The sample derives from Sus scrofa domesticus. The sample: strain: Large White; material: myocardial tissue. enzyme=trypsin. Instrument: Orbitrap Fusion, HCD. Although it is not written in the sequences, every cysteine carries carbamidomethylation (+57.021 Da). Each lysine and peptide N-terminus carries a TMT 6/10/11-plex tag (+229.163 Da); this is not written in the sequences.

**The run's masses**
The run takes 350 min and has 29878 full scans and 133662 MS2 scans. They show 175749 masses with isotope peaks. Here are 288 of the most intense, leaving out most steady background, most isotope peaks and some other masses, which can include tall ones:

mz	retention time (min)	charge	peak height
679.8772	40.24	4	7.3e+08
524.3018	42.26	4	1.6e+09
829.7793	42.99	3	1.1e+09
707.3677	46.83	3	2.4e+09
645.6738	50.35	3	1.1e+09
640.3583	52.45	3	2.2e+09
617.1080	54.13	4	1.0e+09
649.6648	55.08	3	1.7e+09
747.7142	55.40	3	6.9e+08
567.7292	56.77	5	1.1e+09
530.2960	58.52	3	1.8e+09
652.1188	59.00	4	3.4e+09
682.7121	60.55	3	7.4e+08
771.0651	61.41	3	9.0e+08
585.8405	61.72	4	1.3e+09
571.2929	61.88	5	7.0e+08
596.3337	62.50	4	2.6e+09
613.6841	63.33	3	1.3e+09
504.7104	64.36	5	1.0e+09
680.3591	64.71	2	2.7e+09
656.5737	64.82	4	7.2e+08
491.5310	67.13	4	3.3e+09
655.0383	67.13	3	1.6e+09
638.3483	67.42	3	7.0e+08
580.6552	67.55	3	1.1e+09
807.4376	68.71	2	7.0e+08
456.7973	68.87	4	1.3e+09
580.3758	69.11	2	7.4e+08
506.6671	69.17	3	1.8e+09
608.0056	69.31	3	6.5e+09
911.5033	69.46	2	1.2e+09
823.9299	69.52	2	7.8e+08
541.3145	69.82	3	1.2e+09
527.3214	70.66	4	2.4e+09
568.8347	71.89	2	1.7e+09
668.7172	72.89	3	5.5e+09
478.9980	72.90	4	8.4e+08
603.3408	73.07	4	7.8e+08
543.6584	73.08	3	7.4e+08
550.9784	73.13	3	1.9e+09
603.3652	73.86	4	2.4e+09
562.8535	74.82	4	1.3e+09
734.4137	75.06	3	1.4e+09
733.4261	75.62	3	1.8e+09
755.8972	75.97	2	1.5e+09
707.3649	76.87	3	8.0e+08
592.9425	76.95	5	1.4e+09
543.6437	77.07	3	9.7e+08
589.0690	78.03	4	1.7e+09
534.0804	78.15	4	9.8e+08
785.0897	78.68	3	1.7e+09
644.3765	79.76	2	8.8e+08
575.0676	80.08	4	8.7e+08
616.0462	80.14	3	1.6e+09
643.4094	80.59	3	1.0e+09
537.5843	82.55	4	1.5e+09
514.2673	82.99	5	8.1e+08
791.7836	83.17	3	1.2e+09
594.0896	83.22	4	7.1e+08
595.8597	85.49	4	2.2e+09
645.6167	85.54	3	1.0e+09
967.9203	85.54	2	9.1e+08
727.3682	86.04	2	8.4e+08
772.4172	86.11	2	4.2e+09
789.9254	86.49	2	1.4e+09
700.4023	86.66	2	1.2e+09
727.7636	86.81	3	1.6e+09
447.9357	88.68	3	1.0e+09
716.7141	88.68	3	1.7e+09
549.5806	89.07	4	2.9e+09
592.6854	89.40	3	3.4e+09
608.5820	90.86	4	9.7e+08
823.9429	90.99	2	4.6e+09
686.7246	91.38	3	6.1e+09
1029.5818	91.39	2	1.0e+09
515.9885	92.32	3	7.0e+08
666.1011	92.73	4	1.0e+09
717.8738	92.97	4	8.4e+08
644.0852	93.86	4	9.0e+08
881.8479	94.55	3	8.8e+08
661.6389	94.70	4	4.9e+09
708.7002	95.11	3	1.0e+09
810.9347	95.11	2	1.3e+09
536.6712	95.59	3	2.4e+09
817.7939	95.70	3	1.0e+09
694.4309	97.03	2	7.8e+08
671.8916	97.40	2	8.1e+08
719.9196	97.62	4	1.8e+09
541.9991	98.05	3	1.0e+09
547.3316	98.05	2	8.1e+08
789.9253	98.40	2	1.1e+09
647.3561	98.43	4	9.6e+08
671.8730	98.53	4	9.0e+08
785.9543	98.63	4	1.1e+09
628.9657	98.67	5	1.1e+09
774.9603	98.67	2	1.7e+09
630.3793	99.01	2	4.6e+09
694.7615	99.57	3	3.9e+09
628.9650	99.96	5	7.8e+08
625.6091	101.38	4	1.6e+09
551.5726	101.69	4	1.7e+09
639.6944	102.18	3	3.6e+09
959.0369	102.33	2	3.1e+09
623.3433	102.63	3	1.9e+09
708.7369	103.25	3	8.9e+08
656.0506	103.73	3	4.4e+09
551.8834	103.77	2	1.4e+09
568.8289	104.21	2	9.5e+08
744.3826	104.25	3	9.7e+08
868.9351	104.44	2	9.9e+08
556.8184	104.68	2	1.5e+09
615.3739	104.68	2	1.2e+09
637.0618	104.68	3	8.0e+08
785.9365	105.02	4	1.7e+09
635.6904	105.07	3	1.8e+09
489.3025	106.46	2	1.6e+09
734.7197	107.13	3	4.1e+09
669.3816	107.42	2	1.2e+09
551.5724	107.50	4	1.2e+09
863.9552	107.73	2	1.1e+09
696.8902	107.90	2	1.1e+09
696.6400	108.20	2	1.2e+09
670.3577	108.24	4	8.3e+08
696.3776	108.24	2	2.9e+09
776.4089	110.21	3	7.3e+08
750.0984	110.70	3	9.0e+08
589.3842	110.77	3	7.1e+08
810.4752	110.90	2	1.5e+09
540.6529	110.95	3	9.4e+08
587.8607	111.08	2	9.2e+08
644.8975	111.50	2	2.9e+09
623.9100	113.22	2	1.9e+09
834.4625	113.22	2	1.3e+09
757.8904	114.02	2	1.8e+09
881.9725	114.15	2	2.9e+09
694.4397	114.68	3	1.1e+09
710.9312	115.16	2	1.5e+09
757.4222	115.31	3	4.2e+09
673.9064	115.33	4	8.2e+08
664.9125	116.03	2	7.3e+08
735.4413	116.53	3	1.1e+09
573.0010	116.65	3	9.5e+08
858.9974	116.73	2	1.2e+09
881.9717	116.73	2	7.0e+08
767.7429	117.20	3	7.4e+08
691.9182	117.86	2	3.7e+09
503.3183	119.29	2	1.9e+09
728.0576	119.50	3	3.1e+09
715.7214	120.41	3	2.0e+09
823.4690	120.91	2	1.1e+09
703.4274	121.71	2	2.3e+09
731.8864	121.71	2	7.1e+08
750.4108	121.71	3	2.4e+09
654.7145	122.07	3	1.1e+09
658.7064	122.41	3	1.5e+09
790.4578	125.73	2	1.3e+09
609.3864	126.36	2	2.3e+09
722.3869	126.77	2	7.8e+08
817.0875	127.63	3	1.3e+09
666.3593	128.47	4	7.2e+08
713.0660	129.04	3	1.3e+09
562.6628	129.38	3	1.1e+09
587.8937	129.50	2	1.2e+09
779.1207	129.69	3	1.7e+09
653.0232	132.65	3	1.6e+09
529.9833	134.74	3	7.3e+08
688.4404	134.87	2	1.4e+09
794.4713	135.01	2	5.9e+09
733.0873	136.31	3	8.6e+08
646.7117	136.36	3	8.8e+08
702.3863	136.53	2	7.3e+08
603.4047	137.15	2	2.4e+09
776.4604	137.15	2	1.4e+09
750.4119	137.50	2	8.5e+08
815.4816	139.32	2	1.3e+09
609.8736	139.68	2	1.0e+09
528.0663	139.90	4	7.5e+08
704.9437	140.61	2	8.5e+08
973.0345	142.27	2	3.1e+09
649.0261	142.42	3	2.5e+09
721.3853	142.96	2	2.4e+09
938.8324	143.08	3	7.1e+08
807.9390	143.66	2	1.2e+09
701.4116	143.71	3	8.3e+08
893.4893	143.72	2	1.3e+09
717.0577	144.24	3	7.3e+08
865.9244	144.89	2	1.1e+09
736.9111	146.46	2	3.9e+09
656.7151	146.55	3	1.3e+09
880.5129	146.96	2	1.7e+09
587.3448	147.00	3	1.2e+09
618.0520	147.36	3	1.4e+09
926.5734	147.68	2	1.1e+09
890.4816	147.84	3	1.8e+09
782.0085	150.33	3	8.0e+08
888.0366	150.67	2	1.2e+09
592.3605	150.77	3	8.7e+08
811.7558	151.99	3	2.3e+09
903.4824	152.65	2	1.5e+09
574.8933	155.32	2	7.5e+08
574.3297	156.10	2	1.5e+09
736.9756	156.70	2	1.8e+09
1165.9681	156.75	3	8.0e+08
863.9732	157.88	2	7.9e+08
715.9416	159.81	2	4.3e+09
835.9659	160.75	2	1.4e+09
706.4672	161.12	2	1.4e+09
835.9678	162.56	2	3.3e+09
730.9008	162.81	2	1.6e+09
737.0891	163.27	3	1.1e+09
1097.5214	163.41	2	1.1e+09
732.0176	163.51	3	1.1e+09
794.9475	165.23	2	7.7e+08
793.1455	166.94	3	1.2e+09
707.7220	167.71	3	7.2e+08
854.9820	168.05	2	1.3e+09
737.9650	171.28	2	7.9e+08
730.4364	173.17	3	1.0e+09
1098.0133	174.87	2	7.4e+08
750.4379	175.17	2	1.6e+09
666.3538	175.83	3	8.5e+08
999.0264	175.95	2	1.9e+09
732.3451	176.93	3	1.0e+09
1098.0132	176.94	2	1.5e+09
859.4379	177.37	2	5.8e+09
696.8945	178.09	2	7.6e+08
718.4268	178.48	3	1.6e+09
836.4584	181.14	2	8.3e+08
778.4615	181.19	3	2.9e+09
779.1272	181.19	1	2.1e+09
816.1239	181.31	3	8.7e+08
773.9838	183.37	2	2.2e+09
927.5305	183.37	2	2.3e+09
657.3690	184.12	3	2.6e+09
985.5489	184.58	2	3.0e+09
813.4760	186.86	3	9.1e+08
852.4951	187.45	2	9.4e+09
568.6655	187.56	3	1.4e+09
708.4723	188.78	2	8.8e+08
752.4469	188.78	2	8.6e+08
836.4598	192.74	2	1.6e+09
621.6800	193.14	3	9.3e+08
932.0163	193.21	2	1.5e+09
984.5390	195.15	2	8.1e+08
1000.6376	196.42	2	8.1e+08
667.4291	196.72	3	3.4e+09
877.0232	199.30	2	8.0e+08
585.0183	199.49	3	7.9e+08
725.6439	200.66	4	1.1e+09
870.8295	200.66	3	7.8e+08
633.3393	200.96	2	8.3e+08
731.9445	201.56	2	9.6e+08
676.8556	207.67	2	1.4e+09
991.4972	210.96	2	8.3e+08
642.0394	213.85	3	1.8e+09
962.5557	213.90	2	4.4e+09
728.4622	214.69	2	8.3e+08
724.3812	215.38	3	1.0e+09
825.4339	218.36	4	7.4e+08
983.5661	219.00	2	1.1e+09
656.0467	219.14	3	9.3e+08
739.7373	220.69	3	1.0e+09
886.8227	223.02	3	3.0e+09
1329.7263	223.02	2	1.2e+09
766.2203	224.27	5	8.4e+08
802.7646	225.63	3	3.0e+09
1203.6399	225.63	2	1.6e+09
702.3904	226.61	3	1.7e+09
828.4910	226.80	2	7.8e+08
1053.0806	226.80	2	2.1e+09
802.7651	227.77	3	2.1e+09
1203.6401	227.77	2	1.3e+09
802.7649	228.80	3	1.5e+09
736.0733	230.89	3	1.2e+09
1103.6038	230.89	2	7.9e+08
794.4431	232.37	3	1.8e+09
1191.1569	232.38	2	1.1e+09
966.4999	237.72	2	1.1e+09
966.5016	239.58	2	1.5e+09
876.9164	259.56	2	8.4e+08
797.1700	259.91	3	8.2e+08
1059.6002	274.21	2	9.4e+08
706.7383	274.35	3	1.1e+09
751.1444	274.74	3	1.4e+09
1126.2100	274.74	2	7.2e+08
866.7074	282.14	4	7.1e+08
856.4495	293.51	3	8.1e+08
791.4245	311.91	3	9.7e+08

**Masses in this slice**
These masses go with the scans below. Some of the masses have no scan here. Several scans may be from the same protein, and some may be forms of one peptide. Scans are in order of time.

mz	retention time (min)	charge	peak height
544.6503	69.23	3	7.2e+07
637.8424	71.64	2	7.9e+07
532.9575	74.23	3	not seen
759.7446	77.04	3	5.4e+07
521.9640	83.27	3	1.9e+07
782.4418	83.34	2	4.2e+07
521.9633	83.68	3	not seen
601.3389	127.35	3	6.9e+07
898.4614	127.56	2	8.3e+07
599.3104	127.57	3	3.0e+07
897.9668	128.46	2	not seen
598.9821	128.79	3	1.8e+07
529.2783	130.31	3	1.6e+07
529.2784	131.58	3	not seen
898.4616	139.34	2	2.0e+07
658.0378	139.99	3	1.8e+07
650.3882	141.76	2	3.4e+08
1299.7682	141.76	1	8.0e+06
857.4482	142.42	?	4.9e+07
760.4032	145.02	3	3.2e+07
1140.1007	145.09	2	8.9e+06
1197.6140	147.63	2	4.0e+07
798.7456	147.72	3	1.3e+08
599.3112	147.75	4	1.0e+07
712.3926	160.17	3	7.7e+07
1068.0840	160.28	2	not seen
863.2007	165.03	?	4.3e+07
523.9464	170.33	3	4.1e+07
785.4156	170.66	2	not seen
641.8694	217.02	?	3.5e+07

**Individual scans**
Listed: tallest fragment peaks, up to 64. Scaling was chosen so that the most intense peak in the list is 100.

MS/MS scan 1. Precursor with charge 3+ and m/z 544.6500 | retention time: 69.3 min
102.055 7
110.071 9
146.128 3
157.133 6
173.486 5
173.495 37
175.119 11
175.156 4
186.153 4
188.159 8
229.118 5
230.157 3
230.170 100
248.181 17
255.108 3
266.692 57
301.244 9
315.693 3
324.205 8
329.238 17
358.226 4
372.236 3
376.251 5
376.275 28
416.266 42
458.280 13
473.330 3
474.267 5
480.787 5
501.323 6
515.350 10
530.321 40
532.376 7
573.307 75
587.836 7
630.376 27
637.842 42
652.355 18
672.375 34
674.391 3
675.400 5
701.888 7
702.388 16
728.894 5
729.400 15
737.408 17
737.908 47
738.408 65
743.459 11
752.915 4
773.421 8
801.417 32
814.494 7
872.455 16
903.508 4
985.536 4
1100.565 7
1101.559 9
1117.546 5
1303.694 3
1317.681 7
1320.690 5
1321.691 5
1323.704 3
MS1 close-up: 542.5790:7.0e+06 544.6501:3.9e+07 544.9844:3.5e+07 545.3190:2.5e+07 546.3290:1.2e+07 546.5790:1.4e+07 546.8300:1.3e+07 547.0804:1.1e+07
Likeliest peptide: VEDVEALDRK
Confidence: 99%
Source protein: Alpha-1,4 glucan phosphorylase (A0A8D1HY44)
Assigned peaks: y1 (376.275), y2 (532.376), y2++ (266.692), y3++ (324.205), y5++ (416.266), y6++ (480.787), y7++ (530.321), y8++ (587.836), y9 (1303.694), y9++ (652.355), b1 (329.238), b2 (458.280), b3 (573.307), b4 (672.375), b5 (801.417), b6 (872.455), b7 (985.536), b8 (1100.565), y2-NH3 (515.350), y3-NH3 (630.376), y3-NH3++ (315.693), y4-NH3 (743.459), y4-NH3++ (372.236), y5-NH3 (814.494), a1 (301.244), a5 (773.421), VE internal (229.118), imm. E (102.055), tag ion (230.170), b8 M+1 (1101.559)

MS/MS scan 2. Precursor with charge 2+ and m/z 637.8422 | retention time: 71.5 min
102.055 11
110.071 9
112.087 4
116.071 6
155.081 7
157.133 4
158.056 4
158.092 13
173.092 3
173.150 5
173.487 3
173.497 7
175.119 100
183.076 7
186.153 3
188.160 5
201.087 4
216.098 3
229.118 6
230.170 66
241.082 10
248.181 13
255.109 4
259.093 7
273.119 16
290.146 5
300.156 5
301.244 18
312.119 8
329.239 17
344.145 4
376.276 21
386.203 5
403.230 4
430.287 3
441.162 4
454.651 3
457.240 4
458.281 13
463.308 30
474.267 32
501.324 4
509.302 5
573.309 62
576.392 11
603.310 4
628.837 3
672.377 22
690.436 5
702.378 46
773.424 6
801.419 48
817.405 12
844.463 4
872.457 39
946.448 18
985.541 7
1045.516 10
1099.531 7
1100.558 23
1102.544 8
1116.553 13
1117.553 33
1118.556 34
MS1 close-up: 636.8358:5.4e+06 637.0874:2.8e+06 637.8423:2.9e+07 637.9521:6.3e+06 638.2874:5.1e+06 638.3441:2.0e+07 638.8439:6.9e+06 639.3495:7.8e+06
Against scan 1, this peptide measures about 357.26 Da lighter. Recurring here: that scan's b1, b2, b3, b4, b5, b6, b7 and b8. Moved by the same mass: that scan's y2 to 175.119 (y1 here), y9 to 946.448 (y8 here).
Likeliest peptide: VEDVEALDR
Confidence: 99%
Source protein: Alpha-1,4 glucan phosphorylase (A0A8D1HY44)
Assigned peaks: y1 (175.119), y2 (290.146), y3 (403.230), y4 (474.267), y5 (603.310), y6 (702.378), y7 (817.405), y8 (946.448), b1 (329.239), b2 (458.281), b3 (573.309), b4 (672.377), b5 (801.419), b6 (872.457), b7 (985.541), b8 (1100.558), y1-NH3 (158.092), y2-NH3 (273.119), y3-NH3 (386.203), y4-NH3 (457.240), a1 (301.244), a2 (430.287), a5 (773.424), a6 (844.463), prec-H2O++ (628.837), EA-CO internal (173.092), EA-H2O internal (183.076), EA internal (201.087), VE internal (229.118), VEA internal (300.156), EDV internal (344.145), imm. E (102.055), imm. R-NH3 (112.087), tag ion (230.170)

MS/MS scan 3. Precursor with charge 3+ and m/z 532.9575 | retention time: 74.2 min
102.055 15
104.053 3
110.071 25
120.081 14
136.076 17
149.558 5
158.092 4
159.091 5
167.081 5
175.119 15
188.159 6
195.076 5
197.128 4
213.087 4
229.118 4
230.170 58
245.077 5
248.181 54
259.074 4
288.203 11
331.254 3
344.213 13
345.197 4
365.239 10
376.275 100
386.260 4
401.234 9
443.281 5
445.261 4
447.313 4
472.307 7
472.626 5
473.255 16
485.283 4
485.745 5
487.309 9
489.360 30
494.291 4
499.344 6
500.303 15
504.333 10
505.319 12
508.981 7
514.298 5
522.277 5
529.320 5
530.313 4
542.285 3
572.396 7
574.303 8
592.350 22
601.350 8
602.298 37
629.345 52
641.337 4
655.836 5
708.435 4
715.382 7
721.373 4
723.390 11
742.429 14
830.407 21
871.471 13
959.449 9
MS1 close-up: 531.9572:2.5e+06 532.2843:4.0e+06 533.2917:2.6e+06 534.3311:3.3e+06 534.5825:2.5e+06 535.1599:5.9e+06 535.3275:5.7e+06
Likeliest peptide: EYYERLPELR
Confidence: 90%
Source protein: Alpha-1,4 glucan phosphorylase (A0A8D1HY44)
Assigned peaks: y1 (175.119), y2 (288.203), y4 (514.298), b2 (522.277), b5++ (485.745), b6++ (542.285), y1-NH3 (158.092), imm. E (102.055), imm. Y (136.076), tag ion (230.170)
Likely also present: NEEIDEM[+15.9949]IK/3 at m/z 532.28, with y1 (376.275), b2 (473.255), y2 (489.360), b3 (602.298), b4 (715.382), b5 (830.407), b6 (959.449)

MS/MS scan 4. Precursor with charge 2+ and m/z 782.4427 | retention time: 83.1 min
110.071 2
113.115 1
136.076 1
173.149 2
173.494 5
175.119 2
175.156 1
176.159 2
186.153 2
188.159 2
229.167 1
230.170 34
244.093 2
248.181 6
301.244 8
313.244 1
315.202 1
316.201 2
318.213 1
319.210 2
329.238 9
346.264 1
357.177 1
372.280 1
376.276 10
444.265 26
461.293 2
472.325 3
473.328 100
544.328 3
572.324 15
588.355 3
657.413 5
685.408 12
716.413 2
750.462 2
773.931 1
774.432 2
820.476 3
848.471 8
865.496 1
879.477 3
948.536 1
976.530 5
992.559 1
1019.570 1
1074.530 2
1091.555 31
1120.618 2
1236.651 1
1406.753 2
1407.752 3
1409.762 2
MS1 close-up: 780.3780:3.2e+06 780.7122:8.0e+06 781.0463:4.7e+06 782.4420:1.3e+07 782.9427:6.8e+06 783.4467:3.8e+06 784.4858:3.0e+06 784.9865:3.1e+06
Likeliest peptide: VDQLYQDPK
Confidence: 99%
Source protein: Alpha-1,4 glucan phosphorylase (A0A8D1HY44)
Assigned peaks: y1 (376.276), y2 (473.328), y3 (588.355), y4 (716.413), y5 (879.477), y6 (992.559), y7 (1120.618), b1 (329.238), b2 (444.265), b3 (572.324), b4 (685.408), b5 (848.471), b6 (976.530), b7 (1091.555), b7-NH3 (1074.530), a1 (301.244), a3 (544.328), a4 (657.413), a5 (820.476), a6 (948.536), prec-NH3++ (773.931), DQ internal (244.093), DQL internal (357.177), imm. Y (136.076), tag ion (230.170), prec-NH3++ M+1 (774.432)

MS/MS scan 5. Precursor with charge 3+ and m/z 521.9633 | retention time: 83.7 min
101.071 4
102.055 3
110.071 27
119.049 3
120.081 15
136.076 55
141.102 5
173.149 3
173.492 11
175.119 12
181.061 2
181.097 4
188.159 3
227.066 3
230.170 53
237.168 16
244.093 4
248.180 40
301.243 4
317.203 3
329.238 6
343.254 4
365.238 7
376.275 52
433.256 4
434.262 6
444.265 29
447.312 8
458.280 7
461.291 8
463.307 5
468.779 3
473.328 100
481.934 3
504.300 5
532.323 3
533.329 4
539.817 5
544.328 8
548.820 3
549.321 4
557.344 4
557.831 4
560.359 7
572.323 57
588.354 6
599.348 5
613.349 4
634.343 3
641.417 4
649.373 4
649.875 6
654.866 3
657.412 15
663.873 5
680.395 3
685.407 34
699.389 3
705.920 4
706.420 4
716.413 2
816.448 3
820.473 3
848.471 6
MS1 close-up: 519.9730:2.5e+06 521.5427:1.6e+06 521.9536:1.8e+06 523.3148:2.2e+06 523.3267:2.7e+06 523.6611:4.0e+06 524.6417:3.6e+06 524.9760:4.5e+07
The same neutral mass as scan 4, at another charge. Recurring here: scan 4's b2, b3, b4, b5, y1, y2, y3 and y4.
Likeliest peptide: VDQLYQDPK
Confidence: 99%
Source protein: Alpha-1,4 glucan phosphorylase (A0A8D1HY44)
Assigned peaks: y1 (376.275), y2 (473.328), y2++ (237.168), y3 (588.354), y4 (716.413), b1 (329.238), b2 (444.265), b3 (572.323), b4 (685.407), b5 (848.471), y4-NH3 (699.389), a1 (301.243), a3 (544.328), a4 (657.412), a5 (820.473), DQ internal (244.093), imm. Q (101.071), imm. Y (136.076), tag ion (230.170)

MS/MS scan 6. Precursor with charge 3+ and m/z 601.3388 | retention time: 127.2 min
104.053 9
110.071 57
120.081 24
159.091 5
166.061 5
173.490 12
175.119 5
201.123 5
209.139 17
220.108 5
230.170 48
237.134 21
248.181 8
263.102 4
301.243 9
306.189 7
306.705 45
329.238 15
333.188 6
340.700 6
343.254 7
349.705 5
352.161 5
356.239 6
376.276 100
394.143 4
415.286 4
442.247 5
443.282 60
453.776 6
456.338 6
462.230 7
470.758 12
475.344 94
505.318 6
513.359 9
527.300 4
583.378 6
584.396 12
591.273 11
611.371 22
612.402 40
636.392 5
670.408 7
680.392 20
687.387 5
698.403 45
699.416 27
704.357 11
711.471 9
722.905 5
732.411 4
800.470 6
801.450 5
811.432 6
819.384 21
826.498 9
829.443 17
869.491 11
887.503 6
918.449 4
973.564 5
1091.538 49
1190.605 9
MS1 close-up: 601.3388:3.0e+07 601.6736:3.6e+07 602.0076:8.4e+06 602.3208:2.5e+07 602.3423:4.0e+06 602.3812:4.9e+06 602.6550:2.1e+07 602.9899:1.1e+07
Likeliest peptide: VNPASMFDVHVK
Confidence: 99%
Source protein: Alpha-1,4 glucan phosphorylase (A0A8D1HY44)
Assigned peaks: y1 (376.276), y2 (475.344), y3 (612.402), y3++ (306.705), y4 (711.471), y4++ (356.239), y5 (826.498), y6 (973.564), b1 (329.238), b2 (443.282), b4 (611.371), b5 (698.403), b6 (829.443), b8 (1091.538), b9 (1190.605), b5-H2O (680.392), b6-H2O (811.432), a1 (301.243), a2 (415.286), a4 (583.378), a5 (670.408), a6 (801.450), VH-CO internal (209.139), VH internal (237.134), FD internal (263.102), DVH internal (352.161), MFD internal (394.143), imm. M (104.053), imm. H (110.071), imm. F (120.081), tag ion (230.170)
Likely also present: ILGADTSVDLEETGR/3 at m/z 602.32, with y1 (175.119), y3 (333.188), b2 (456.338), y4 (462.230), b3 (513.359), b4 (584.396), y5 (591.273), y6 (704.357), b6 (800.470), y7 (819.384), b7 (887.503), y8 (918.449)

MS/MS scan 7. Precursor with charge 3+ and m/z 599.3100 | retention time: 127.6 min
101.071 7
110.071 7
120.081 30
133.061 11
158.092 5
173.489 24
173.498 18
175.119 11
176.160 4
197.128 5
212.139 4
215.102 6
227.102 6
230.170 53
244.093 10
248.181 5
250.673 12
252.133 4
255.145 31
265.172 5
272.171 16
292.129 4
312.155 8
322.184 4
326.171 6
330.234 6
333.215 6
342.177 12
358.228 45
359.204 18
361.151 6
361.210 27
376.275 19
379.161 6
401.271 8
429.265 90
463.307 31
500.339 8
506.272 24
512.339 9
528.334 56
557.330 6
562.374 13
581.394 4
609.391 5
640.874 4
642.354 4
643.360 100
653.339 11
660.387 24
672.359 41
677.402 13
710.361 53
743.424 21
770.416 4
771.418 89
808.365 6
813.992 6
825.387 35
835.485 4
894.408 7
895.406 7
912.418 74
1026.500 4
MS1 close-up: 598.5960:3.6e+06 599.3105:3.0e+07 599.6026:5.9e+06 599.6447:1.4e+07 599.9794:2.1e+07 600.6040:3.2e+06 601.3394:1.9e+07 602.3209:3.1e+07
Likeliest peptide: QAVDQISN[+0.9840]GFFSPR
Confidence: 99%
Source protein: Alpha-1,4 glucan phosphorylase (A0A8D1HY44)
Assigned peaks: y1 (175.119), y2 (272.171), y3 (359.204), y4 (506.272), y5 (653.339), y6 (710.361), y7 (825.387), y8 (912.418), b1 (358.228), b2 (429.265), b3 (528.334), b4 (643.360), b5 (771.418), y1-NH3 (158.092), y2-NH3 (255.145), y3-NH3 (342.177), y7-NH3 (808.365), y8-H2O (894.408), a1 (330.234), a2 (401.271), a3 (500.339), a5 (743.424), VD internal (215.102), DQ internal (244.093), imm. Q (101.071), imm. F (120.081), tag ion (230.170), y8-H2O M+1 (895.406)

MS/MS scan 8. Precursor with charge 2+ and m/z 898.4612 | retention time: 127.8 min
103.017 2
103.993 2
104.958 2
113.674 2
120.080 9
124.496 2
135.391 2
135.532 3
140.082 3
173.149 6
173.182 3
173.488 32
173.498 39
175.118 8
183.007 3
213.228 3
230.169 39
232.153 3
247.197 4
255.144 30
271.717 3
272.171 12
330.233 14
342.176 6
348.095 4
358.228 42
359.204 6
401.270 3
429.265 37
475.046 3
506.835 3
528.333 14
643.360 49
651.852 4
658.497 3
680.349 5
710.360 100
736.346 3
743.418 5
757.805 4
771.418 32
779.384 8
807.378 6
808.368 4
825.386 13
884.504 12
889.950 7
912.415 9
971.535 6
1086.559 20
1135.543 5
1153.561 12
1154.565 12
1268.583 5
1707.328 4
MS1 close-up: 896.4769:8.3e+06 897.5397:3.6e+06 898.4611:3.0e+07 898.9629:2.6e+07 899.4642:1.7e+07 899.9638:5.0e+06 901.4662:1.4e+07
The same neutral mass as scan 7, at another charge and at about the same time. Recurring here: that scan's b4, b5, y1, y2, y3, y6, y7 and y8.
Likeliest peptide: QAVDQISN[+0.9840]GFFSPR
Confidence: 99%
Source protein: Alpha-1,4 glucan phosphorylase (A0A8D1HY44)
Assigned peaks: y1 (175.118), y2 (272.171), y3 (359.204), y6 (710.360), y7 (825.386), y8 (912.415), y10 (1153.561), y11 (1268.583), b1 (358.228), b2 (429.265), b3 (528.333), b4 (643.360), b5 (771.418), b6 (884.504), b7 (971.535), b8 (1086.559), y2-NH3 (255.144), y3-NH3 (342.176), y7-H2O (807.378), y10-H2O (1135.543), a1 (330.233), a2 (401.270), a5 (743.418), prec-NH3++ (889.950), imm. F (120.080), tag ion (230.169), y10 M+1 (1154.565)

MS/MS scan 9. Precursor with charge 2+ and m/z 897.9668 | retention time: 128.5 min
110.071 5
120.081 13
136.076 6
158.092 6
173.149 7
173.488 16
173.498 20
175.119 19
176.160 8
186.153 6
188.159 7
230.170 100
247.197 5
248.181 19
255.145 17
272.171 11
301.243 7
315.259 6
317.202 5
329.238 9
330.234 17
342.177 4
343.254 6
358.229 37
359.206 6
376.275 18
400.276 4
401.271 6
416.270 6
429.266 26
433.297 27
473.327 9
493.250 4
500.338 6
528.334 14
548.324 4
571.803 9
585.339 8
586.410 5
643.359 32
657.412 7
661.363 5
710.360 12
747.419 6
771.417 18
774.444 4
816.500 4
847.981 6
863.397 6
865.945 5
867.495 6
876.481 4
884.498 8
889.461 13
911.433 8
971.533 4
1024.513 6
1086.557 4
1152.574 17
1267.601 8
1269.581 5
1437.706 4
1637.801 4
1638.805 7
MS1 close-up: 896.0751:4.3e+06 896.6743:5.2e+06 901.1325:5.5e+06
Relative to scan 8, the neutral mass is about 0.99 Da lighter. The peaks in common include that scan's b4, b5, b6, b7, y1, y2, y3 and y6. Shifted by that mass: that scan's y8 to 911.433, y10 to 1152.574, y11 to 1267.601.
Likeliest peptide: QAVDQISNGFFSPR
Confidence: 99%
Source protein: Alpha-1,4 glucan phosphorylase (A0A8D1HY44)
Assigned peaks: y1 (175.119), y2 (272.171), y3 (359.206), y6 (710.360), y8 (911.433), y9 (1024.513), y10 (1152.574), y11 (1267.601), y13 (1437.706), b1 (358.229), b2 (429.266), b3 (528.334), b4 (643.359), b5 (771.417), b6 (884.498), b7 (971.533), y1-NH3 (158.092), y2-NH3 (255.145), y3-NH3 (342.177), a1 (330.234), a2 (401.271), a3 (500.338), prec-NH3++ (889.461), imm. F (120.081), tag ion (230.170)

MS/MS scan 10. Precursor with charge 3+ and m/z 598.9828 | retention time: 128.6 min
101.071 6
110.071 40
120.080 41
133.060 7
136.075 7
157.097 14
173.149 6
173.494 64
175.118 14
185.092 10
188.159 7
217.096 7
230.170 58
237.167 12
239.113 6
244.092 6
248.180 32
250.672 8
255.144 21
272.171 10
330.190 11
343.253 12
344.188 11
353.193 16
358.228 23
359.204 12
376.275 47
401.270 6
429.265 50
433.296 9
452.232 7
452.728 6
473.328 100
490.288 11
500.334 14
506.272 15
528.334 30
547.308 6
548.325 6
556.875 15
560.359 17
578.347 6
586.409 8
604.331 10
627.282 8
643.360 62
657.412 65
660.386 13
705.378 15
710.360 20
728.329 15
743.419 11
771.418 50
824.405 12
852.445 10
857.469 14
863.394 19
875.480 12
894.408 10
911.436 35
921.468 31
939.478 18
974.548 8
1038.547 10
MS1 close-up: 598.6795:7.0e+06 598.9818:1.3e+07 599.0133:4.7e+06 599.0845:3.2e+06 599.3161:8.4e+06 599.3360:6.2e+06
Same neutral mass as scan 9, at another charge and at about the same time. Shared peaks include that scan's b3, b4, b5, y1, y2, y3, y6 and y8.
Likeliest peptide: QAVDQISNGFFSPR
Confidence: 99%
Source protein: Alpha-1,4 glucan phosphorylase (A0A8D1HY44)
Assigned peaks: y1 (175.118), y2 (272.171), y3 (359.204), y4 (506.272), y6 (710.360), y7 (824.405), y8 (911.436), b1 (358.228), b2 (429.265), b3 (528.334), b4 (643.360), b5 (771.418), y2-NH3 (255.144), y8-NH3 (894.408), a2 (401.270), a3 (500.334), a5 (743.419), imm. Q (101.071), imm. F (120.080), tag ion (230.170)
Likely also present: IM[+15.9949]NTFSVVPSPK/3 at m/z 598.68, with y1 (376.275), y2 (473.328), b2 (490.288), y3 (560.359), b3 (604.331), y4 (657.412), b4 (705.378), b5 (852.445), b6 (939.478), b7 (1038.547)

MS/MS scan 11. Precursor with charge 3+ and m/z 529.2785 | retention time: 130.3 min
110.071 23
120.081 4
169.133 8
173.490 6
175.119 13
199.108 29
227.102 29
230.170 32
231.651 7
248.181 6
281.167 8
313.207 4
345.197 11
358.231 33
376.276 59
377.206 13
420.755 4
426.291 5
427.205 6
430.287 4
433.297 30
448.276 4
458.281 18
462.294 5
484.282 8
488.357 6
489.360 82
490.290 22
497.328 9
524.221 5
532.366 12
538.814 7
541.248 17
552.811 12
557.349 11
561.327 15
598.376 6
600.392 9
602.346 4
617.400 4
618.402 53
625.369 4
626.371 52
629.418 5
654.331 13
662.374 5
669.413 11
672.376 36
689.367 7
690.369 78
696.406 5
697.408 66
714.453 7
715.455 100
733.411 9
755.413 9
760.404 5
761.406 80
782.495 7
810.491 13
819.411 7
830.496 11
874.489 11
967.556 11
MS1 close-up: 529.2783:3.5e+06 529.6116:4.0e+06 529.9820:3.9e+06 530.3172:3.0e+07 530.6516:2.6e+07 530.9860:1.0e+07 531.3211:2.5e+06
Likeliest peptide: DLVDM[+15.9949]LLNHDR
Confidence: 90%
Source protein: Alpha-1,4 glucan phosphorylase (A0A8D1HY44)
Assigned peaks: y1 (175.119), y3 (427.205), y4 (541.248), y5 (654.331), b1 (345.197), b2 (458.281), b3 (557.349), b4 (672.376), b5 (819.411), y4-NH3 (524.221), b5-CH4SO (755.413), a2 (430.287), imm. H (110.071), tag ion (230.170)
Likely also present: FALPTAHHVLGLPVGK/4 at m/z 529.58, with y1 (376.276), y2 (433.297), b2 (448.276), y3 (532.366), y4 (629.418), b6 (830.496), b7 (967.556)

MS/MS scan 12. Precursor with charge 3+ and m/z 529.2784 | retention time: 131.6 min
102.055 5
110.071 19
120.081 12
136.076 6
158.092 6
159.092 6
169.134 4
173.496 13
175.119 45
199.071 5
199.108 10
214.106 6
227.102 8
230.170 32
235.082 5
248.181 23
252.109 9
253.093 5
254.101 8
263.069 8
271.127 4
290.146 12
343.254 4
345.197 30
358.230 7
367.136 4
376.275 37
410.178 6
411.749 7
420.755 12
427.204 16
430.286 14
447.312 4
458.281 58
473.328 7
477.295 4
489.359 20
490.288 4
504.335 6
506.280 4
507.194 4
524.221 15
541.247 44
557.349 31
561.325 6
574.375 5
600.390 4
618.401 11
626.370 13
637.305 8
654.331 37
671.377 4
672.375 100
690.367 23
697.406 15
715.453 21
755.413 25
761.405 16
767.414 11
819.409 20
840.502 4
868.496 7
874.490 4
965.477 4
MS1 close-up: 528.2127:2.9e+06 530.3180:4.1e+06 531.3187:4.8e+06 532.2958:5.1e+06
Same precursor as scan 11. Recurring here: that scan's b2, b3, b4, b5, y1, y3, y4 and y5.
Likeliest peptide: DLVDM[+15.9949]LLNHDR
Confidence: 99%
Source protein: Alpha-1,4 glucan phosphorylase (A0A8D1HY44)
Assigned peaks: y1 (175.119), y2 (290.146), y3 (427.204), y3++ (214.106), y4 (541.247), y4++ (271.127), y5 (654.331), y6 (767.414), b1 (345.197), b2 (458.281), b3 (557.349), b4 (672.375), b5 (819.409), y1-NH3 (158.092), y3-NH3 (410.178), y4-NH3 (524.221), y5-NH3 (637.305), y8-CH4SO (965.477), b5-CH4SO (755.413), b6-CH4SO (868.496), a2 (430.286), NH internal (252.109), HD internal (253.093), DM[+15.9949] internal (263.069), NHD internal (367.136), imm. H (110.071), tag ion (230.170)

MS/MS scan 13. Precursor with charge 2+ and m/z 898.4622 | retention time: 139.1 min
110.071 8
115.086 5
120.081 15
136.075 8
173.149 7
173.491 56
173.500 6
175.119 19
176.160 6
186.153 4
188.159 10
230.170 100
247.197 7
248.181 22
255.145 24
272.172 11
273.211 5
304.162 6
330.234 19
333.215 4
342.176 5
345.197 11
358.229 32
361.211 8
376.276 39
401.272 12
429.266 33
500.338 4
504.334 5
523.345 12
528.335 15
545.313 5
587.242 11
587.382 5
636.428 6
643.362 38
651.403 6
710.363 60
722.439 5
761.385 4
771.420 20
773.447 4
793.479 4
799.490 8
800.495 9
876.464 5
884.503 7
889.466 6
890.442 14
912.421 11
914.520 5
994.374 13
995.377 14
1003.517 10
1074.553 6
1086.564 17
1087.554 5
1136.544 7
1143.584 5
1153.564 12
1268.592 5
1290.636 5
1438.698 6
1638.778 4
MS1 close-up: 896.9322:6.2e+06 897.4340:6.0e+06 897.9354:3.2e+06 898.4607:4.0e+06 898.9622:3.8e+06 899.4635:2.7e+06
Same neutral mass as scan 7, at another charge, but 12 min later. Shared peaks include scan 7's b2, b3, b4, b5, y1, y2, y6 and y8.
Likeliest peptide: QAVDQISN[+0.9840]GFFSPR
Confidence: 99%
Source protein: Alpha-1,4 glucan phosphorylase (A0A8D1HY44)
Assigned peaks: y1 (175.119), y2 (272.172), y6 (710.363), y8 (912.421), y10 (1153.564), y11 (1268.592), y13 (1438.698), b1 (358.229), b2 (429.266), b3 (528.335), b4 (643.362), b5 (771.420), b6 (884.503), b8 (1086.564), b9 (1143.584), y2-NH3 (255.145), y3-NH3 (342.176), y10-NH3 (1136.544), a1 (330.234), a2 (401.272), a3 (500.338), imm. F (120.081), tag ion (230.170)

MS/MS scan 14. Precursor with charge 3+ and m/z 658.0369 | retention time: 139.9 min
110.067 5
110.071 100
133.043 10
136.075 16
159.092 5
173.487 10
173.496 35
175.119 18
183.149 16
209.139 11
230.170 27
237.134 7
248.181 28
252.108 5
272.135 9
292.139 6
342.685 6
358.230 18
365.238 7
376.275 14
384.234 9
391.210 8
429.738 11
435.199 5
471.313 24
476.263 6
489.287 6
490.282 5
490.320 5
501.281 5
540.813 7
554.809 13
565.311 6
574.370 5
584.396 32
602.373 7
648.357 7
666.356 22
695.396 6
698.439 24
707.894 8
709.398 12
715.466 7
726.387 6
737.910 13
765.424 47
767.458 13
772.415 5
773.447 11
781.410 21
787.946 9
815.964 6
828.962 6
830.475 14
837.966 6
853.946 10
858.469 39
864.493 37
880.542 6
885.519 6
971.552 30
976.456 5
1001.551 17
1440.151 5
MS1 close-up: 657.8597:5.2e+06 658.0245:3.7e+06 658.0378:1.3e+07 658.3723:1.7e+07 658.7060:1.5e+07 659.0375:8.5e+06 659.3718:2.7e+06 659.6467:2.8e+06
Likeliest peptide: QLLNCLHVVTLYNR
Confidence: 99%
Source protein: Alpha-1,4 glucan phosphorylase (A0A8D1HY44)
Assigned peaks: y1 (175.119), y4 (565.311), y5 (666.356), y6 (765.424), y7 (864.493), y8 (1001.551), y8++ (501.281), b1 (358.230), b2 (471.313), b3 (584.396), b4 (698.439), b5 (858.469), b6 (971.552), b7++ (554.809), y2-NH3 (272.135), y3-NH3 (435.199), b10-H2O++ (695.396), a5 (830.475), HV-CO internal (209.139), HV internal (237.134), imm. H (110.071), imm. C(cam) (133.043), imm. Y (136.075), tag ion (230.170)

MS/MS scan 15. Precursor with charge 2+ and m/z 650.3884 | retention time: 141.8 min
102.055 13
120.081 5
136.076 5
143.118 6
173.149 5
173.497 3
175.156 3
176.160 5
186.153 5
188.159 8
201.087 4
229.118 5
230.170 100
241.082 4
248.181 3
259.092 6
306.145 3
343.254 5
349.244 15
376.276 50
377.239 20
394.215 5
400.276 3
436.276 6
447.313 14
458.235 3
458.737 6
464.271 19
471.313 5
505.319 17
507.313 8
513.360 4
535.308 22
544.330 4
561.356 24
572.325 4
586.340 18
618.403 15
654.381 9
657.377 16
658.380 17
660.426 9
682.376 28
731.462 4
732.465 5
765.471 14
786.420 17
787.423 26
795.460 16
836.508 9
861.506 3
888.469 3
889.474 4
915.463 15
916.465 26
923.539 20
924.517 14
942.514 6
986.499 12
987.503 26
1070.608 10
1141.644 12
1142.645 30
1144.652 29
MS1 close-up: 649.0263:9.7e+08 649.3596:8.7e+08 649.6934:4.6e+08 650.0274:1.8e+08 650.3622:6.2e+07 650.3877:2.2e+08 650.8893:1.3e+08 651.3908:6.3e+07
Likeliest peptide: FSAFLEK
Confidence: 99%
Source protein: Alpha-1,4 glucan phosphorylase (A0A8D1HY44)
Assigned peaks: y1 (376.276), y2 (505.319), y3 (618.403), y4 (765.471), y5 (836.508), y6 (923.539), b1 (377.239), b2 (464.271), b3 (535.308), b4 (682.376), b5 (795.460), a1 (349.244), a2 (436.276), a3 (507.313), a4 (654.381), SAF internal (306.145), imm. E (102.055), imm. F (120.081), tag ion (230.170)
Likely also present: LQDAEEAVEAVNAK/3 at m/z 649.03, with y2 (447.313), b2 (471.313), y3 (561.356), b3 (586.340), b4 (657.377), y4 (660.426), y5 (731.462), b5 (786.420), b6 (915.463), b7 (986.499)

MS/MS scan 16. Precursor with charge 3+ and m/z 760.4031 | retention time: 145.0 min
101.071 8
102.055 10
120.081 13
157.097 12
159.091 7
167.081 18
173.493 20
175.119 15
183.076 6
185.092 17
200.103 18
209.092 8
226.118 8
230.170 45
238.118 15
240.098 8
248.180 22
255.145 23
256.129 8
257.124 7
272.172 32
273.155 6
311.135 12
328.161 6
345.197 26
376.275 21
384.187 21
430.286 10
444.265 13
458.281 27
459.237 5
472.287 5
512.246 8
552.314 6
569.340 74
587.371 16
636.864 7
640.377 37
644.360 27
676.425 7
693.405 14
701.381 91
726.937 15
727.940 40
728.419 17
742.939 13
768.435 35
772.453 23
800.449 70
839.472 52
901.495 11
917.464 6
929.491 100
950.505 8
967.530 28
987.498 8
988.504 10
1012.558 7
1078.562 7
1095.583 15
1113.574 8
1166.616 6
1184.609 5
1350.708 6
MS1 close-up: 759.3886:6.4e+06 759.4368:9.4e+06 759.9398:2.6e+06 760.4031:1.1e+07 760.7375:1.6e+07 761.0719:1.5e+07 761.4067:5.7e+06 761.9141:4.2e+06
Likeliest peptide: DIWGVEPSAQQAQAPSLPR
Confidence: 99%
Source protein: Alpha-1,4 glucan phosphorylase (A0A8D1HY44)
Assigned peaks: y1 (175.119), y2 (272.172), y4 (472.287), y5 (569.340), y6 (640.377), y7 (768.435), y8 (839.472), y9 (967.530), y10 (1095.583), y11 (1166.616), y13 (1350.708), b1 (345.197), b2 (458.281), b3 (644.360), b4 (701.381), b5 (800.449), b6 (929.491), b8 (1113.574), b9 (1184.609), y2-NH3 (255.145), y5-NH3 (552.314), y9-NH3 (950.505), y10-NH3 (1078.562), a2 (430.286), a5 (772.453), a6 (901.495), GV internal (157.097), PS-H2O internal (167.081), PS internal (185.092), AQ internal (200.103), PSA-H2O internal (238.118), PSA internal (256.129), QQ internal (257.124), AQQ internal (328.161), PSAQ internal (384.187), PSAQQ internal (512.246), imm. Q (101.071), imm. E (102.055), imm. W (159.091), tag ion (230.170)

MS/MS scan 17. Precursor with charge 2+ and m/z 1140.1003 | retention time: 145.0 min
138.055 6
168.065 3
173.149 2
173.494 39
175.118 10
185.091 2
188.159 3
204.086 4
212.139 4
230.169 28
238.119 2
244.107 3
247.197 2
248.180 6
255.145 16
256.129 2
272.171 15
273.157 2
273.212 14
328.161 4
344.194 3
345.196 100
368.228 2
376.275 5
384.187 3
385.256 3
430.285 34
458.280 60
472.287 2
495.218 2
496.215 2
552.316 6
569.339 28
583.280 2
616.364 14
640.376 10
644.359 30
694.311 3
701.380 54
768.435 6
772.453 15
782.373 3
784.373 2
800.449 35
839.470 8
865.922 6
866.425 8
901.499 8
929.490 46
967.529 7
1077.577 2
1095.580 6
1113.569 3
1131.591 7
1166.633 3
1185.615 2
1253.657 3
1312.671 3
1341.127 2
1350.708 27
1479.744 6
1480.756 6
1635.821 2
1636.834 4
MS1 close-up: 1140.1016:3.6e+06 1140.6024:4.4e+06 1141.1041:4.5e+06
The same neutral mass as scan 16, in a different charge state and at about the same time. Shared peaks include scan 16's y5, y6, y7, y8, y9, y10, y11 and y13.
Likeliest peptide: DIWGVEPSAQQAQAPSLPR
Confidence: 99%
Source protein: Alpha-1,4 glucan phosphorylase (A0A8D1HY44)
Assigned peaks: y1 (175.118), y2 (272.171), y3 (385.256), y4 (472.287), y5 (569.339), y6 (640.376), y7 (768.435), y8 (839.470), y9 (967.529), y10 (1095.580), y11 (1166.633), y12 (1253.657), y13 (1350.708), y14 (1479.744), b1 (345.196), b2 (458.280), b3 (644.359), b4 (701.380), b5 (800.449), b6 (929.490), b8 (1113.569), b10 (1312.671), y2-NH3 (255.145), y3-NH3 (368.228), y5-NH3 (552.316), y10-H2O (1077.577), a2 (430.285), a3 (616.364), a5 (772.453), a6 (901.499), prec-NH3++ (1131.591), PS internal (185.091), PSA-H2O internal (238.119), WG internal (244.107), PSA internal (256.129), AQQ internal (328.161), PSAQ internal (384.187), PSAQQA internal (583.280), tag ion (230.169), y14 M+1 (1480.756)

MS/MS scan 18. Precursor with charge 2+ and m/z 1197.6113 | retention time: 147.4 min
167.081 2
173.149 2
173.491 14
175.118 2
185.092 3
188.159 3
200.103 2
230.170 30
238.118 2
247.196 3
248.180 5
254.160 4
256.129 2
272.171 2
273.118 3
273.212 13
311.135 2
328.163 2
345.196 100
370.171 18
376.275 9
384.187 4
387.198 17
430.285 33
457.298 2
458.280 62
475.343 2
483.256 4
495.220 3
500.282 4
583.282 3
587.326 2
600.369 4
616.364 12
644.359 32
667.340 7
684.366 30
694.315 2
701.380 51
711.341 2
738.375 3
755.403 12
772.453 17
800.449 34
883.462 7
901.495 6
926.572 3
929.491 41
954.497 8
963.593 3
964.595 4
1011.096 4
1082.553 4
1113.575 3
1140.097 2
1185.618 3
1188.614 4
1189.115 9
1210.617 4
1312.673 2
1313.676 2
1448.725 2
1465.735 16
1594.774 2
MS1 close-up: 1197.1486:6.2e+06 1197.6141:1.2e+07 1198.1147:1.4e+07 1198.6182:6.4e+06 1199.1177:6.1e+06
Relative to scan 16, this peptide measures about 115.02 Da heavier. Shared peaks include that scan's b1, b2, b3, b4, b5, b6 and b8. Moved by the same mass: that scan's y2 to 387.198 (y3 here), y5 to 684.366 (y6 here), y6 to 755.403 (y7 here), y7 to 883.462 (y8 here), y8 to 954.497 (y9 here).
Likeliest peptide: DIWGVEPSAQQAQAPSLPRD
Confidence: 99%
Source protein: Alpha-1,4 glucan phosphorylase (A0A8D1HY44)
Assigned peaks: y3 (387.198), y4 (500.282), y6 (684.366), y7 (755.403), y8 (883.462), y9 (954.497), y10 (1082.553), y11 (1210.617), y14 (1465.735), y15 (1594.774), b1 (345.196), b2 (458.280), b3 (644.359), b4 (701.380), b5 (800.449), b6 (929.491), b8 (1113.575), b10 (1312.673), y2-NH3 (273.118), y3-NH3 (370.171), y4-NH3 (483.256), y6-NH3 (667.340), y7-NH3 (738.375), a2 (430.285), a3 (616.364), a5 (772.453), a6 (901.495), prec-H2O++ (1188.614), PS-H2O internal (167.081), PS internal (185.092), AQ internal (200.103), PSA-H2O internal (238.118), PR internal (254.160), PSA internal (256.129), AQQ internal (328.163), PSAQ internal (384.187), PSAQQA internal (583.282), tag ion (230.170), prec-H2O++ M+1 (1189.115), b10 M+1 (1313.676)

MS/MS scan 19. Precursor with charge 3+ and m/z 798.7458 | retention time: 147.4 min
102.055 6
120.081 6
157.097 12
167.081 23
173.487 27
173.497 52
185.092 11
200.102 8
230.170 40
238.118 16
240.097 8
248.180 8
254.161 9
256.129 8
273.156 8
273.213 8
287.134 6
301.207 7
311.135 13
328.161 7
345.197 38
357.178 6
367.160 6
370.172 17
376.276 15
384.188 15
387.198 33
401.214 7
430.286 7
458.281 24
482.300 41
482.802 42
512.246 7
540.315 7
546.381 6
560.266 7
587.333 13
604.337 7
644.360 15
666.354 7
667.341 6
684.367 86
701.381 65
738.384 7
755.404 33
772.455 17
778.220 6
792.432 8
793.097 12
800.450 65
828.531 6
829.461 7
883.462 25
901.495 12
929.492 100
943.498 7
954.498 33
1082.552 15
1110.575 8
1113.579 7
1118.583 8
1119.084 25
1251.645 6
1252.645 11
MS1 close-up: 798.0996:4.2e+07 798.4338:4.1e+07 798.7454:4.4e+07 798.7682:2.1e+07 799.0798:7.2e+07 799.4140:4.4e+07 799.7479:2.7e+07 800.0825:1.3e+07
Same neutral mass as scan 18, in a different charge state and at about the same time. Shared peaks include scan 18's b6, b8, y3, y6, y7, y8, y9 and y10.
Likeliest peptide: DIWGVEPSAQQAQAPSLPRD
Confidence: 99%
Source protein: Alpha-1,4 glucan phosphorylase (A0A8D1HY44)
Assigned peaks: y3 (387.198), y6 (684.367), y7 (755.404), y8 (883.462), y9 (954.498), y10 (1082.552), b1 (345.197), b2 (458.281), b3 (644.360), b4 (701.381), b5 (800.450), b6 (929.492), b8 (1113.579), y3-NH3 (370.172), y6-H2O (666.354), y6-NH3 (667.341), y7-NH3 (738.384), a2 (430.286), a5 (772.455), a6 (901.495), GV internal (157.097), PS-H2O internal (167.081), PS internal (185.092), AQ internal (200.102), PSA-H2O internal (238.118), PR internal (254.161), PSA internal (256.129), SAQ internal (287.134), AQQ internal (328.161), PSAQ internal (384.188), PSAQQ internal (512.246), imm. E (102.055), tag ion (230.170)
Likely also present: AGTQIENIEEDFRNGLK/3 at m/z 798.10, with y1 (376.276), y3 (546.381), b4 (587.333), b6 (829.461), b7 (943.498)

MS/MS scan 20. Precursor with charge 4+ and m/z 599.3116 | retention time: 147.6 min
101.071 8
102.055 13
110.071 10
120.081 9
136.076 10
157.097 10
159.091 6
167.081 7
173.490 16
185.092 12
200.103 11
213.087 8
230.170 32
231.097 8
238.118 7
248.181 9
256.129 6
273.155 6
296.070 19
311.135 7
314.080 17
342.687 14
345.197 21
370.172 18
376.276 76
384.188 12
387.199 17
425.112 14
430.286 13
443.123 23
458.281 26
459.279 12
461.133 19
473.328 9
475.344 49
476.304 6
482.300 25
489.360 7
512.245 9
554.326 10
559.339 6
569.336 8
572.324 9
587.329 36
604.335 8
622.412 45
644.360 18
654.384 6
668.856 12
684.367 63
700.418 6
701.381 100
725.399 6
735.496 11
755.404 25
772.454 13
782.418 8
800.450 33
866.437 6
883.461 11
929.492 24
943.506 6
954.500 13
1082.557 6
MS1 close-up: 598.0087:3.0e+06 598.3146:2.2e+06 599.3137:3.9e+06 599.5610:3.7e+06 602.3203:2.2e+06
Same neutral mass as scan 19, in a different charge state and at about the same time. The peaks in common include that scan's b5, b6, y3, y6, y7, y8, y9 and y10.
Likeliest peptide: DIWGVEPSAQQAQAPSLPRD
Confidence: 98%
Source protein: Alpha-1,4 glucan phosphorylase (A0A8D1HY44)
Assigned peaks: y3 (387.199), y6 (684.367), y6++ (342.687), y7 (755.404), y8 (883.461), y9 (954.500), y10 (1082.557), b1 (345.197), b2 (458.281), b3 (644.360), b4 (701.381), b5 (800.450), b6 (929.492), y3-NH3 (370.172), y8-NH3 (866.437), a2 (430.286), a5 (772.454), PSA-H2O internal (238.118), PSA internal (256.129), PSAQ internal (384.188), PSAQQ internal (512.245), imm. Q (101.071), imm. E (102.055), imm. W (159.091), tag ion (230.170)

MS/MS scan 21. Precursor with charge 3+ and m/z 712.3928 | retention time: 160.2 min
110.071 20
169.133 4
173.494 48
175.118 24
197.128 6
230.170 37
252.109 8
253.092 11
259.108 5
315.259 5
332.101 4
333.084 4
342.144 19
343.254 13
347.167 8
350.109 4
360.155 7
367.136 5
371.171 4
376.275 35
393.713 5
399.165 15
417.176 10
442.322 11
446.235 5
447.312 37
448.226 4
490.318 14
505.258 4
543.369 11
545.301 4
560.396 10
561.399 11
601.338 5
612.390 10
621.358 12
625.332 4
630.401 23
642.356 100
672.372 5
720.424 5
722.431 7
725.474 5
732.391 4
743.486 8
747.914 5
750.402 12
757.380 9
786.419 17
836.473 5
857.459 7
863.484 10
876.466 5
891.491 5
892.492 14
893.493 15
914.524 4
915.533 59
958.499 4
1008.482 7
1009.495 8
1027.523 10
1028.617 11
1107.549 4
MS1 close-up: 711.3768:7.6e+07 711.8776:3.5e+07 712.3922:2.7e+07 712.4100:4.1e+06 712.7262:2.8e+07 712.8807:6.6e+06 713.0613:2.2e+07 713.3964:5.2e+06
Likeliest peptide: LVTSIGDIVNHDPVVGDR
Confidence: 99%
Source protein: Alpha-1,4 glucan phosphorylase (A0A8D1HY44)
Assigned peaks: y1 (175.118), y3 (347.167), y4 (446.235), y5 (545.301), y6 (642.356), y7 (757.380), y9 (1008.482), y10 (1107.549), b1 (343.254), b2 (442.322), b3 (543.369), b4 (630.401), b5 (743.486), b7 (915.533), b8 (1028.617), y6-NH3 (625.332), b4-H2O (612.390), b5-H2O (725.474), a1 (315.259), PV-CO internal (169.133), PV internal (197.128), NH internal (252.109), HD internal (253.092), NHD internal (367.136), imm. H (110.071), tag ion (230.170)

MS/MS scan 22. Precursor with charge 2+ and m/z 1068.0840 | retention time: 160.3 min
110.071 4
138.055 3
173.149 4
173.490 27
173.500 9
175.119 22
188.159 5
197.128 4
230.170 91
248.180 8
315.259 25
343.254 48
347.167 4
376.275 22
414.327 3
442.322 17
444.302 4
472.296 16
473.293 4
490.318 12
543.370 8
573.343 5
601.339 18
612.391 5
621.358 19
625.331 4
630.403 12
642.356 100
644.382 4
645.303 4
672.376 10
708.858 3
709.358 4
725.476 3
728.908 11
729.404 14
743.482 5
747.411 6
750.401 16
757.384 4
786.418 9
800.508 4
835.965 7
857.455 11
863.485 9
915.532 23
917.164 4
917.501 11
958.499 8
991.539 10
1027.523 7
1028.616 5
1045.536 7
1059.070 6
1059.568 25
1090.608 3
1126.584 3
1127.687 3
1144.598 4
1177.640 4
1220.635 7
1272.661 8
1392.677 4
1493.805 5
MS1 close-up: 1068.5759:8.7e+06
The same neutral mass as scan 21, in a different charge state and at about the same time. The peaks in common include that scan's b4, b5, b7, b8, y1, y3, y6 and y7.
Likeliest peptide: LVTSIGDIVNHDPVVGDR
Confidence: 99%
Source protein: Alpha-1,4 glucan phosphorylase (A0A8D1HY44)
Assigned peaks: y1 (175.119), y3 (347.167), y6 (642.356), y7 (757.384), y11 (1220.635), y13 (1392.677), b1 (343.254), b2 (442.322), b3 (543.370), b4 (630.403), b5 (743.482), b6 (800.508), b7 (915.532), b8 (1028.616), b9 (1127.687), b12 (1493.805), b12++ (747.411), y6-NH3 (625.331), b4-H2O (612.391), b5-H2O (725.476), a1 (315.259), a2 (414.327), prec-H2O++ (1059.070), prec-NH3++ (1059.568), PV internal (197.128), imm. H (110.071), tag ion (230.170)
Likely also present: LEEAGGATSVQIEMNK/2 at m/z 1068.07, with y1 (376.275), b2 (472.296), y2 (490.318), b3 (601.339), y3 (621.358), b4 (672.376), y4 (750.401), b6 (786.418), b7 (857.455), y5 (863.485), b8 (958.499), y6 (991.539), b9 (1045.536), y7 (1090.608), b10 (1144.598), y8 (1177.640), b11 (1272.661)

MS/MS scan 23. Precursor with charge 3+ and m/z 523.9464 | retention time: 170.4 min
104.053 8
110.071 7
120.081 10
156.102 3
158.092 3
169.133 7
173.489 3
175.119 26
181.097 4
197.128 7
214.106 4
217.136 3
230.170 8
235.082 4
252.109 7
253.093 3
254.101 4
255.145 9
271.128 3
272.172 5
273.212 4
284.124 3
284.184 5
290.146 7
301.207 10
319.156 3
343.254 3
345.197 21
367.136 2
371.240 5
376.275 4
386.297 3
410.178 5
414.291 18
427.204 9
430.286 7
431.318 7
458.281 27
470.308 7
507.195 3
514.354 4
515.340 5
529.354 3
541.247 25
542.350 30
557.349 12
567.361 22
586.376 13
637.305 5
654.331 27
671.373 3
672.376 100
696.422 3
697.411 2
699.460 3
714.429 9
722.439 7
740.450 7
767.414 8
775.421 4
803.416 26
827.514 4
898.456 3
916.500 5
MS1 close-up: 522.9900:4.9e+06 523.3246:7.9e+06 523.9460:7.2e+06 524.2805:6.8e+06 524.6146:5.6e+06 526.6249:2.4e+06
Compared with scan 12, the neutral mass is about 16.00 Da lighter. The peaks in common include that scan's y1, y2, y3, y3++, y4, y4++, y5 and y6. Shifted by that mass: that scan's b5 to 803.416.
Likeliest peptide: DLVDMLLNHDR
Confidence: 99%
Source protein: Alpha-1,4 glucan phosphorylase (A0A8D1HY44)
Assigned peaks: y1 (175.119), y2 (290.146), y3 (427.204), y3++ (214.106), y4 (541.247), y4++ (271.128), y5 (654.331), y6 (767.414), y7 (898.456), b1 (345.197), b2 (458.281), b3 (557.349), b4 (672.376), b5 (803.416), b6 (916.500), y1-NH3 (158.092), y3-NH3 (410.178), y5-NH3 (637.305), y5-NH3++ (319.156), a2 (430.286), a3 (529.354), a5 (775.421), NH internal (252.109), HD internal (253.093), NHD internal (367.136), imm. M (104.053), imm. H (110.071), tag ion (230.170)
Likely also present: ALQPTIFPVVPR/3 at m/z 522.99, with y2 (272.172), y3 (371.240), b2 (414.291), y4 (470.308), b3 (542.350), y5 (567.361), y6 (714.429), b5 (740.450), y7 (827.514)

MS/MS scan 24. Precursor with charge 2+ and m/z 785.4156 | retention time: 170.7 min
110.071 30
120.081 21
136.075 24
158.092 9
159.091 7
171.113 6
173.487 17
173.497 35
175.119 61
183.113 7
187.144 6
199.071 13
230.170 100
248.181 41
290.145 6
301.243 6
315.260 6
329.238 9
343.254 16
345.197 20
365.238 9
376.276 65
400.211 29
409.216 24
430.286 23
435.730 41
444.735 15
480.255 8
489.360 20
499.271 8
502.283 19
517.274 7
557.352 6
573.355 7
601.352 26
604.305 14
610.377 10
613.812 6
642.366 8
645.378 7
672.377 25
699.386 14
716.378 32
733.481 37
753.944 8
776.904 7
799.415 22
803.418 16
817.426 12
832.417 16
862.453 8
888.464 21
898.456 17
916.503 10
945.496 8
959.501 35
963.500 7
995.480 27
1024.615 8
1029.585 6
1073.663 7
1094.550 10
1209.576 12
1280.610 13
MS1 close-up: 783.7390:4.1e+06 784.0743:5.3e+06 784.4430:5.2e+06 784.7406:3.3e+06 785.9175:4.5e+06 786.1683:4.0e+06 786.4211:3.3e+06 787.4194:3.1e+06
The same neutral mass as scan 23, in a different charge state and at about the same time. Recurring here: that scan's b1, b3, b4, b5, b6, y1, y2 and y7.
Likeliest peptide: DLVDMLLNHDR
Confidence: 99%
Source protein: Alpha-1,4 glucan phosphorylase (A0A8D1HY44)
Assigned peaks: y1 (175.119), y2 (290.145), y7 (898.456), b1 (345.197), b3 (557.352), b4 (672.377), b5 (803.418), b6 (916.503), b7 (1029.585), y1-NH3 (158.092), y8-H2O (995.480), y9-H2O (1094.550), a2 (430.286), prec-NH3++ (776.904), imm. H (110.071), tag ion (230.170)

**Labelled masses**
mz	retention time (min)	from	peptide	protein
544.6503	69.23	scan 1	VEDVEALDRK	Alpha-1,4 glucan phosphorylase (A0A8D1HY44)
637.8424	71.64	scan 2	VEDVEALDR	Alpha-1,4 glucan phosphorylase (A0A8D1HY44)
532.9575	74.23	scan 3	EYYERLPELR	Alpha-1,4 glucan phosphorylase (A0A8D1HY44)
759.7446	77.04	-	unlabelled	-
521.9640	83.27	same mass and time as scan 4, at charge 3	VDQLYQDPK	Alpha-1,4 glucan phosphorylase (A0A8D1HY44)
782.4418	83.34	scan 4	VDQLYQDPK	Alpha-1,4 glucan phosphorylase (A0A8D1HY44)
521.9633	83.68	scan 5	VDQLYQDPK	Alpha-1,4 glucan phosphorylase (A0A8D1HY44)
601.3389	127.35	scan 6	VNPASMFDVHVK	Alpha-1,4 glucan phosphorylase (A0A8D1HY44)
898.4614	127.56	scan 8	QAVDQISN[+0.9840]GFFSPR	Alpha-1,4 glucan phosphorylase (A0A8D1HY44)
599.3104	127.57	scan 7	QAVDQISN[+0.9840]GFFSPR	Alpha-1,4 glucan phosphorylase (A0A8D1HY44)
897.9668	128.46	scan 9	QAVDQISNGFFSPR	Alpha-1,4 glucan phosphorylase (A0A8D1HY44)
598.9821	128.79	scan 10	QAVDQISNGFFSPR	Alpha-1,4 glucan phosphorylase (A0A8D1HY44)
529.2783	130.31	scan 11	DLVDM[+15.9949]LLNHDR	Alpha-1,4 glucan phosphorylase (A0A8D1HY44)
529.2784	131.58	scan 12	DLVDM[+15.9949]LLNHDR	Alpha-1,4 glucan phosphorylase (A0A8D1HY44)
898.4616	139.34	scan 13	QAVDQISN[+0.9840]GFFSPR	Alpha-1,4 glucan phosphorylase (A0A8D1HY44)
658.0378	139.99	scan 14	QLLNCLHVVTLYNR	Alpha-1,4 glucan phosphorylase (A0A8D1HY44)
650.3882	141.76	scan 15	FSAFLEK	Alpha-1,4 glucan phosphorylase (A0A8D1HY44)
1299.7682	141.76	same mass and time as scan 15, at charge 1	FSAFLEK	Alpha-1,4 glucan phosphorylase (A0A8D1HY44)
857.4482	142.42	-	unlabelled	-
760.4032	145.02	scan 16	DIWGVEPSAQQAQAPSLPR	Alpha-1,4 glucan phosphorylase (A0A8D1HY44)
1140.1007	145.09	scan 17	DIWGVEPSAQQAQAPSLPR	Alpha-1,4 glucan phosphorylase (A0A8D1HY44)
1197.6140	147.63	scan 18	DIWGVEPSAQQAQAPSLPRD	Alpha-1,4 glucan phosphorylase (A0A8D1HY44)
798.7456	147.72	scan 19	DIWGVEPSAQQAQAPSLPRD	Alpha-1,4 glucan phosphorylase (A0A8D1HY44)
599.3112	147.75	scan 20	DIWGVEPSAQQAQAPSLPRD	Alpha-1,4 glucan phosphorylase (A0A8D1HY44)
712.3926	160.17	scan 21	LVTSIGDIVNHDPVVGDR	Alpha-1,4 glucan phosphorylase (A0A8D1HY44)
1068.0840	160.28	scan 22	LVTSIGDIVNHDPVVGDR	Alpha-1,4 glucan phosphorylase (A0A8D1HY44)
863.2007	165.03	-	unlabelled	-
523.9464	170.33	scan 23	DLVDMLLNHDR	Alpha-1,4 glucan phosphorylase (A0A8D1HY44)
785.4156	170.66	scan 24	DLVDMLLNHDR	Alpha-1,4 glucan phosphorylase (A0A8D1HY44)
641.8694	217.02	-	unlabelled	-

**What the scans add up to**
- Scans 1, 2, 3, 4, 5, 6, 7, 8, 9, 10, 11, 12, 13, 14, 15, 16, 17, 18, 19, 20, 21, 22, 23 and 24: 12 peptides of Alpha-1,4 glucan phosphorylase (A0A8D1HY44). These scans cover residues 512-518, 524-535, 543-556, 589-606, 682-691, 697-720, 727-737, 754-762 and 790-809 of its 809 residues.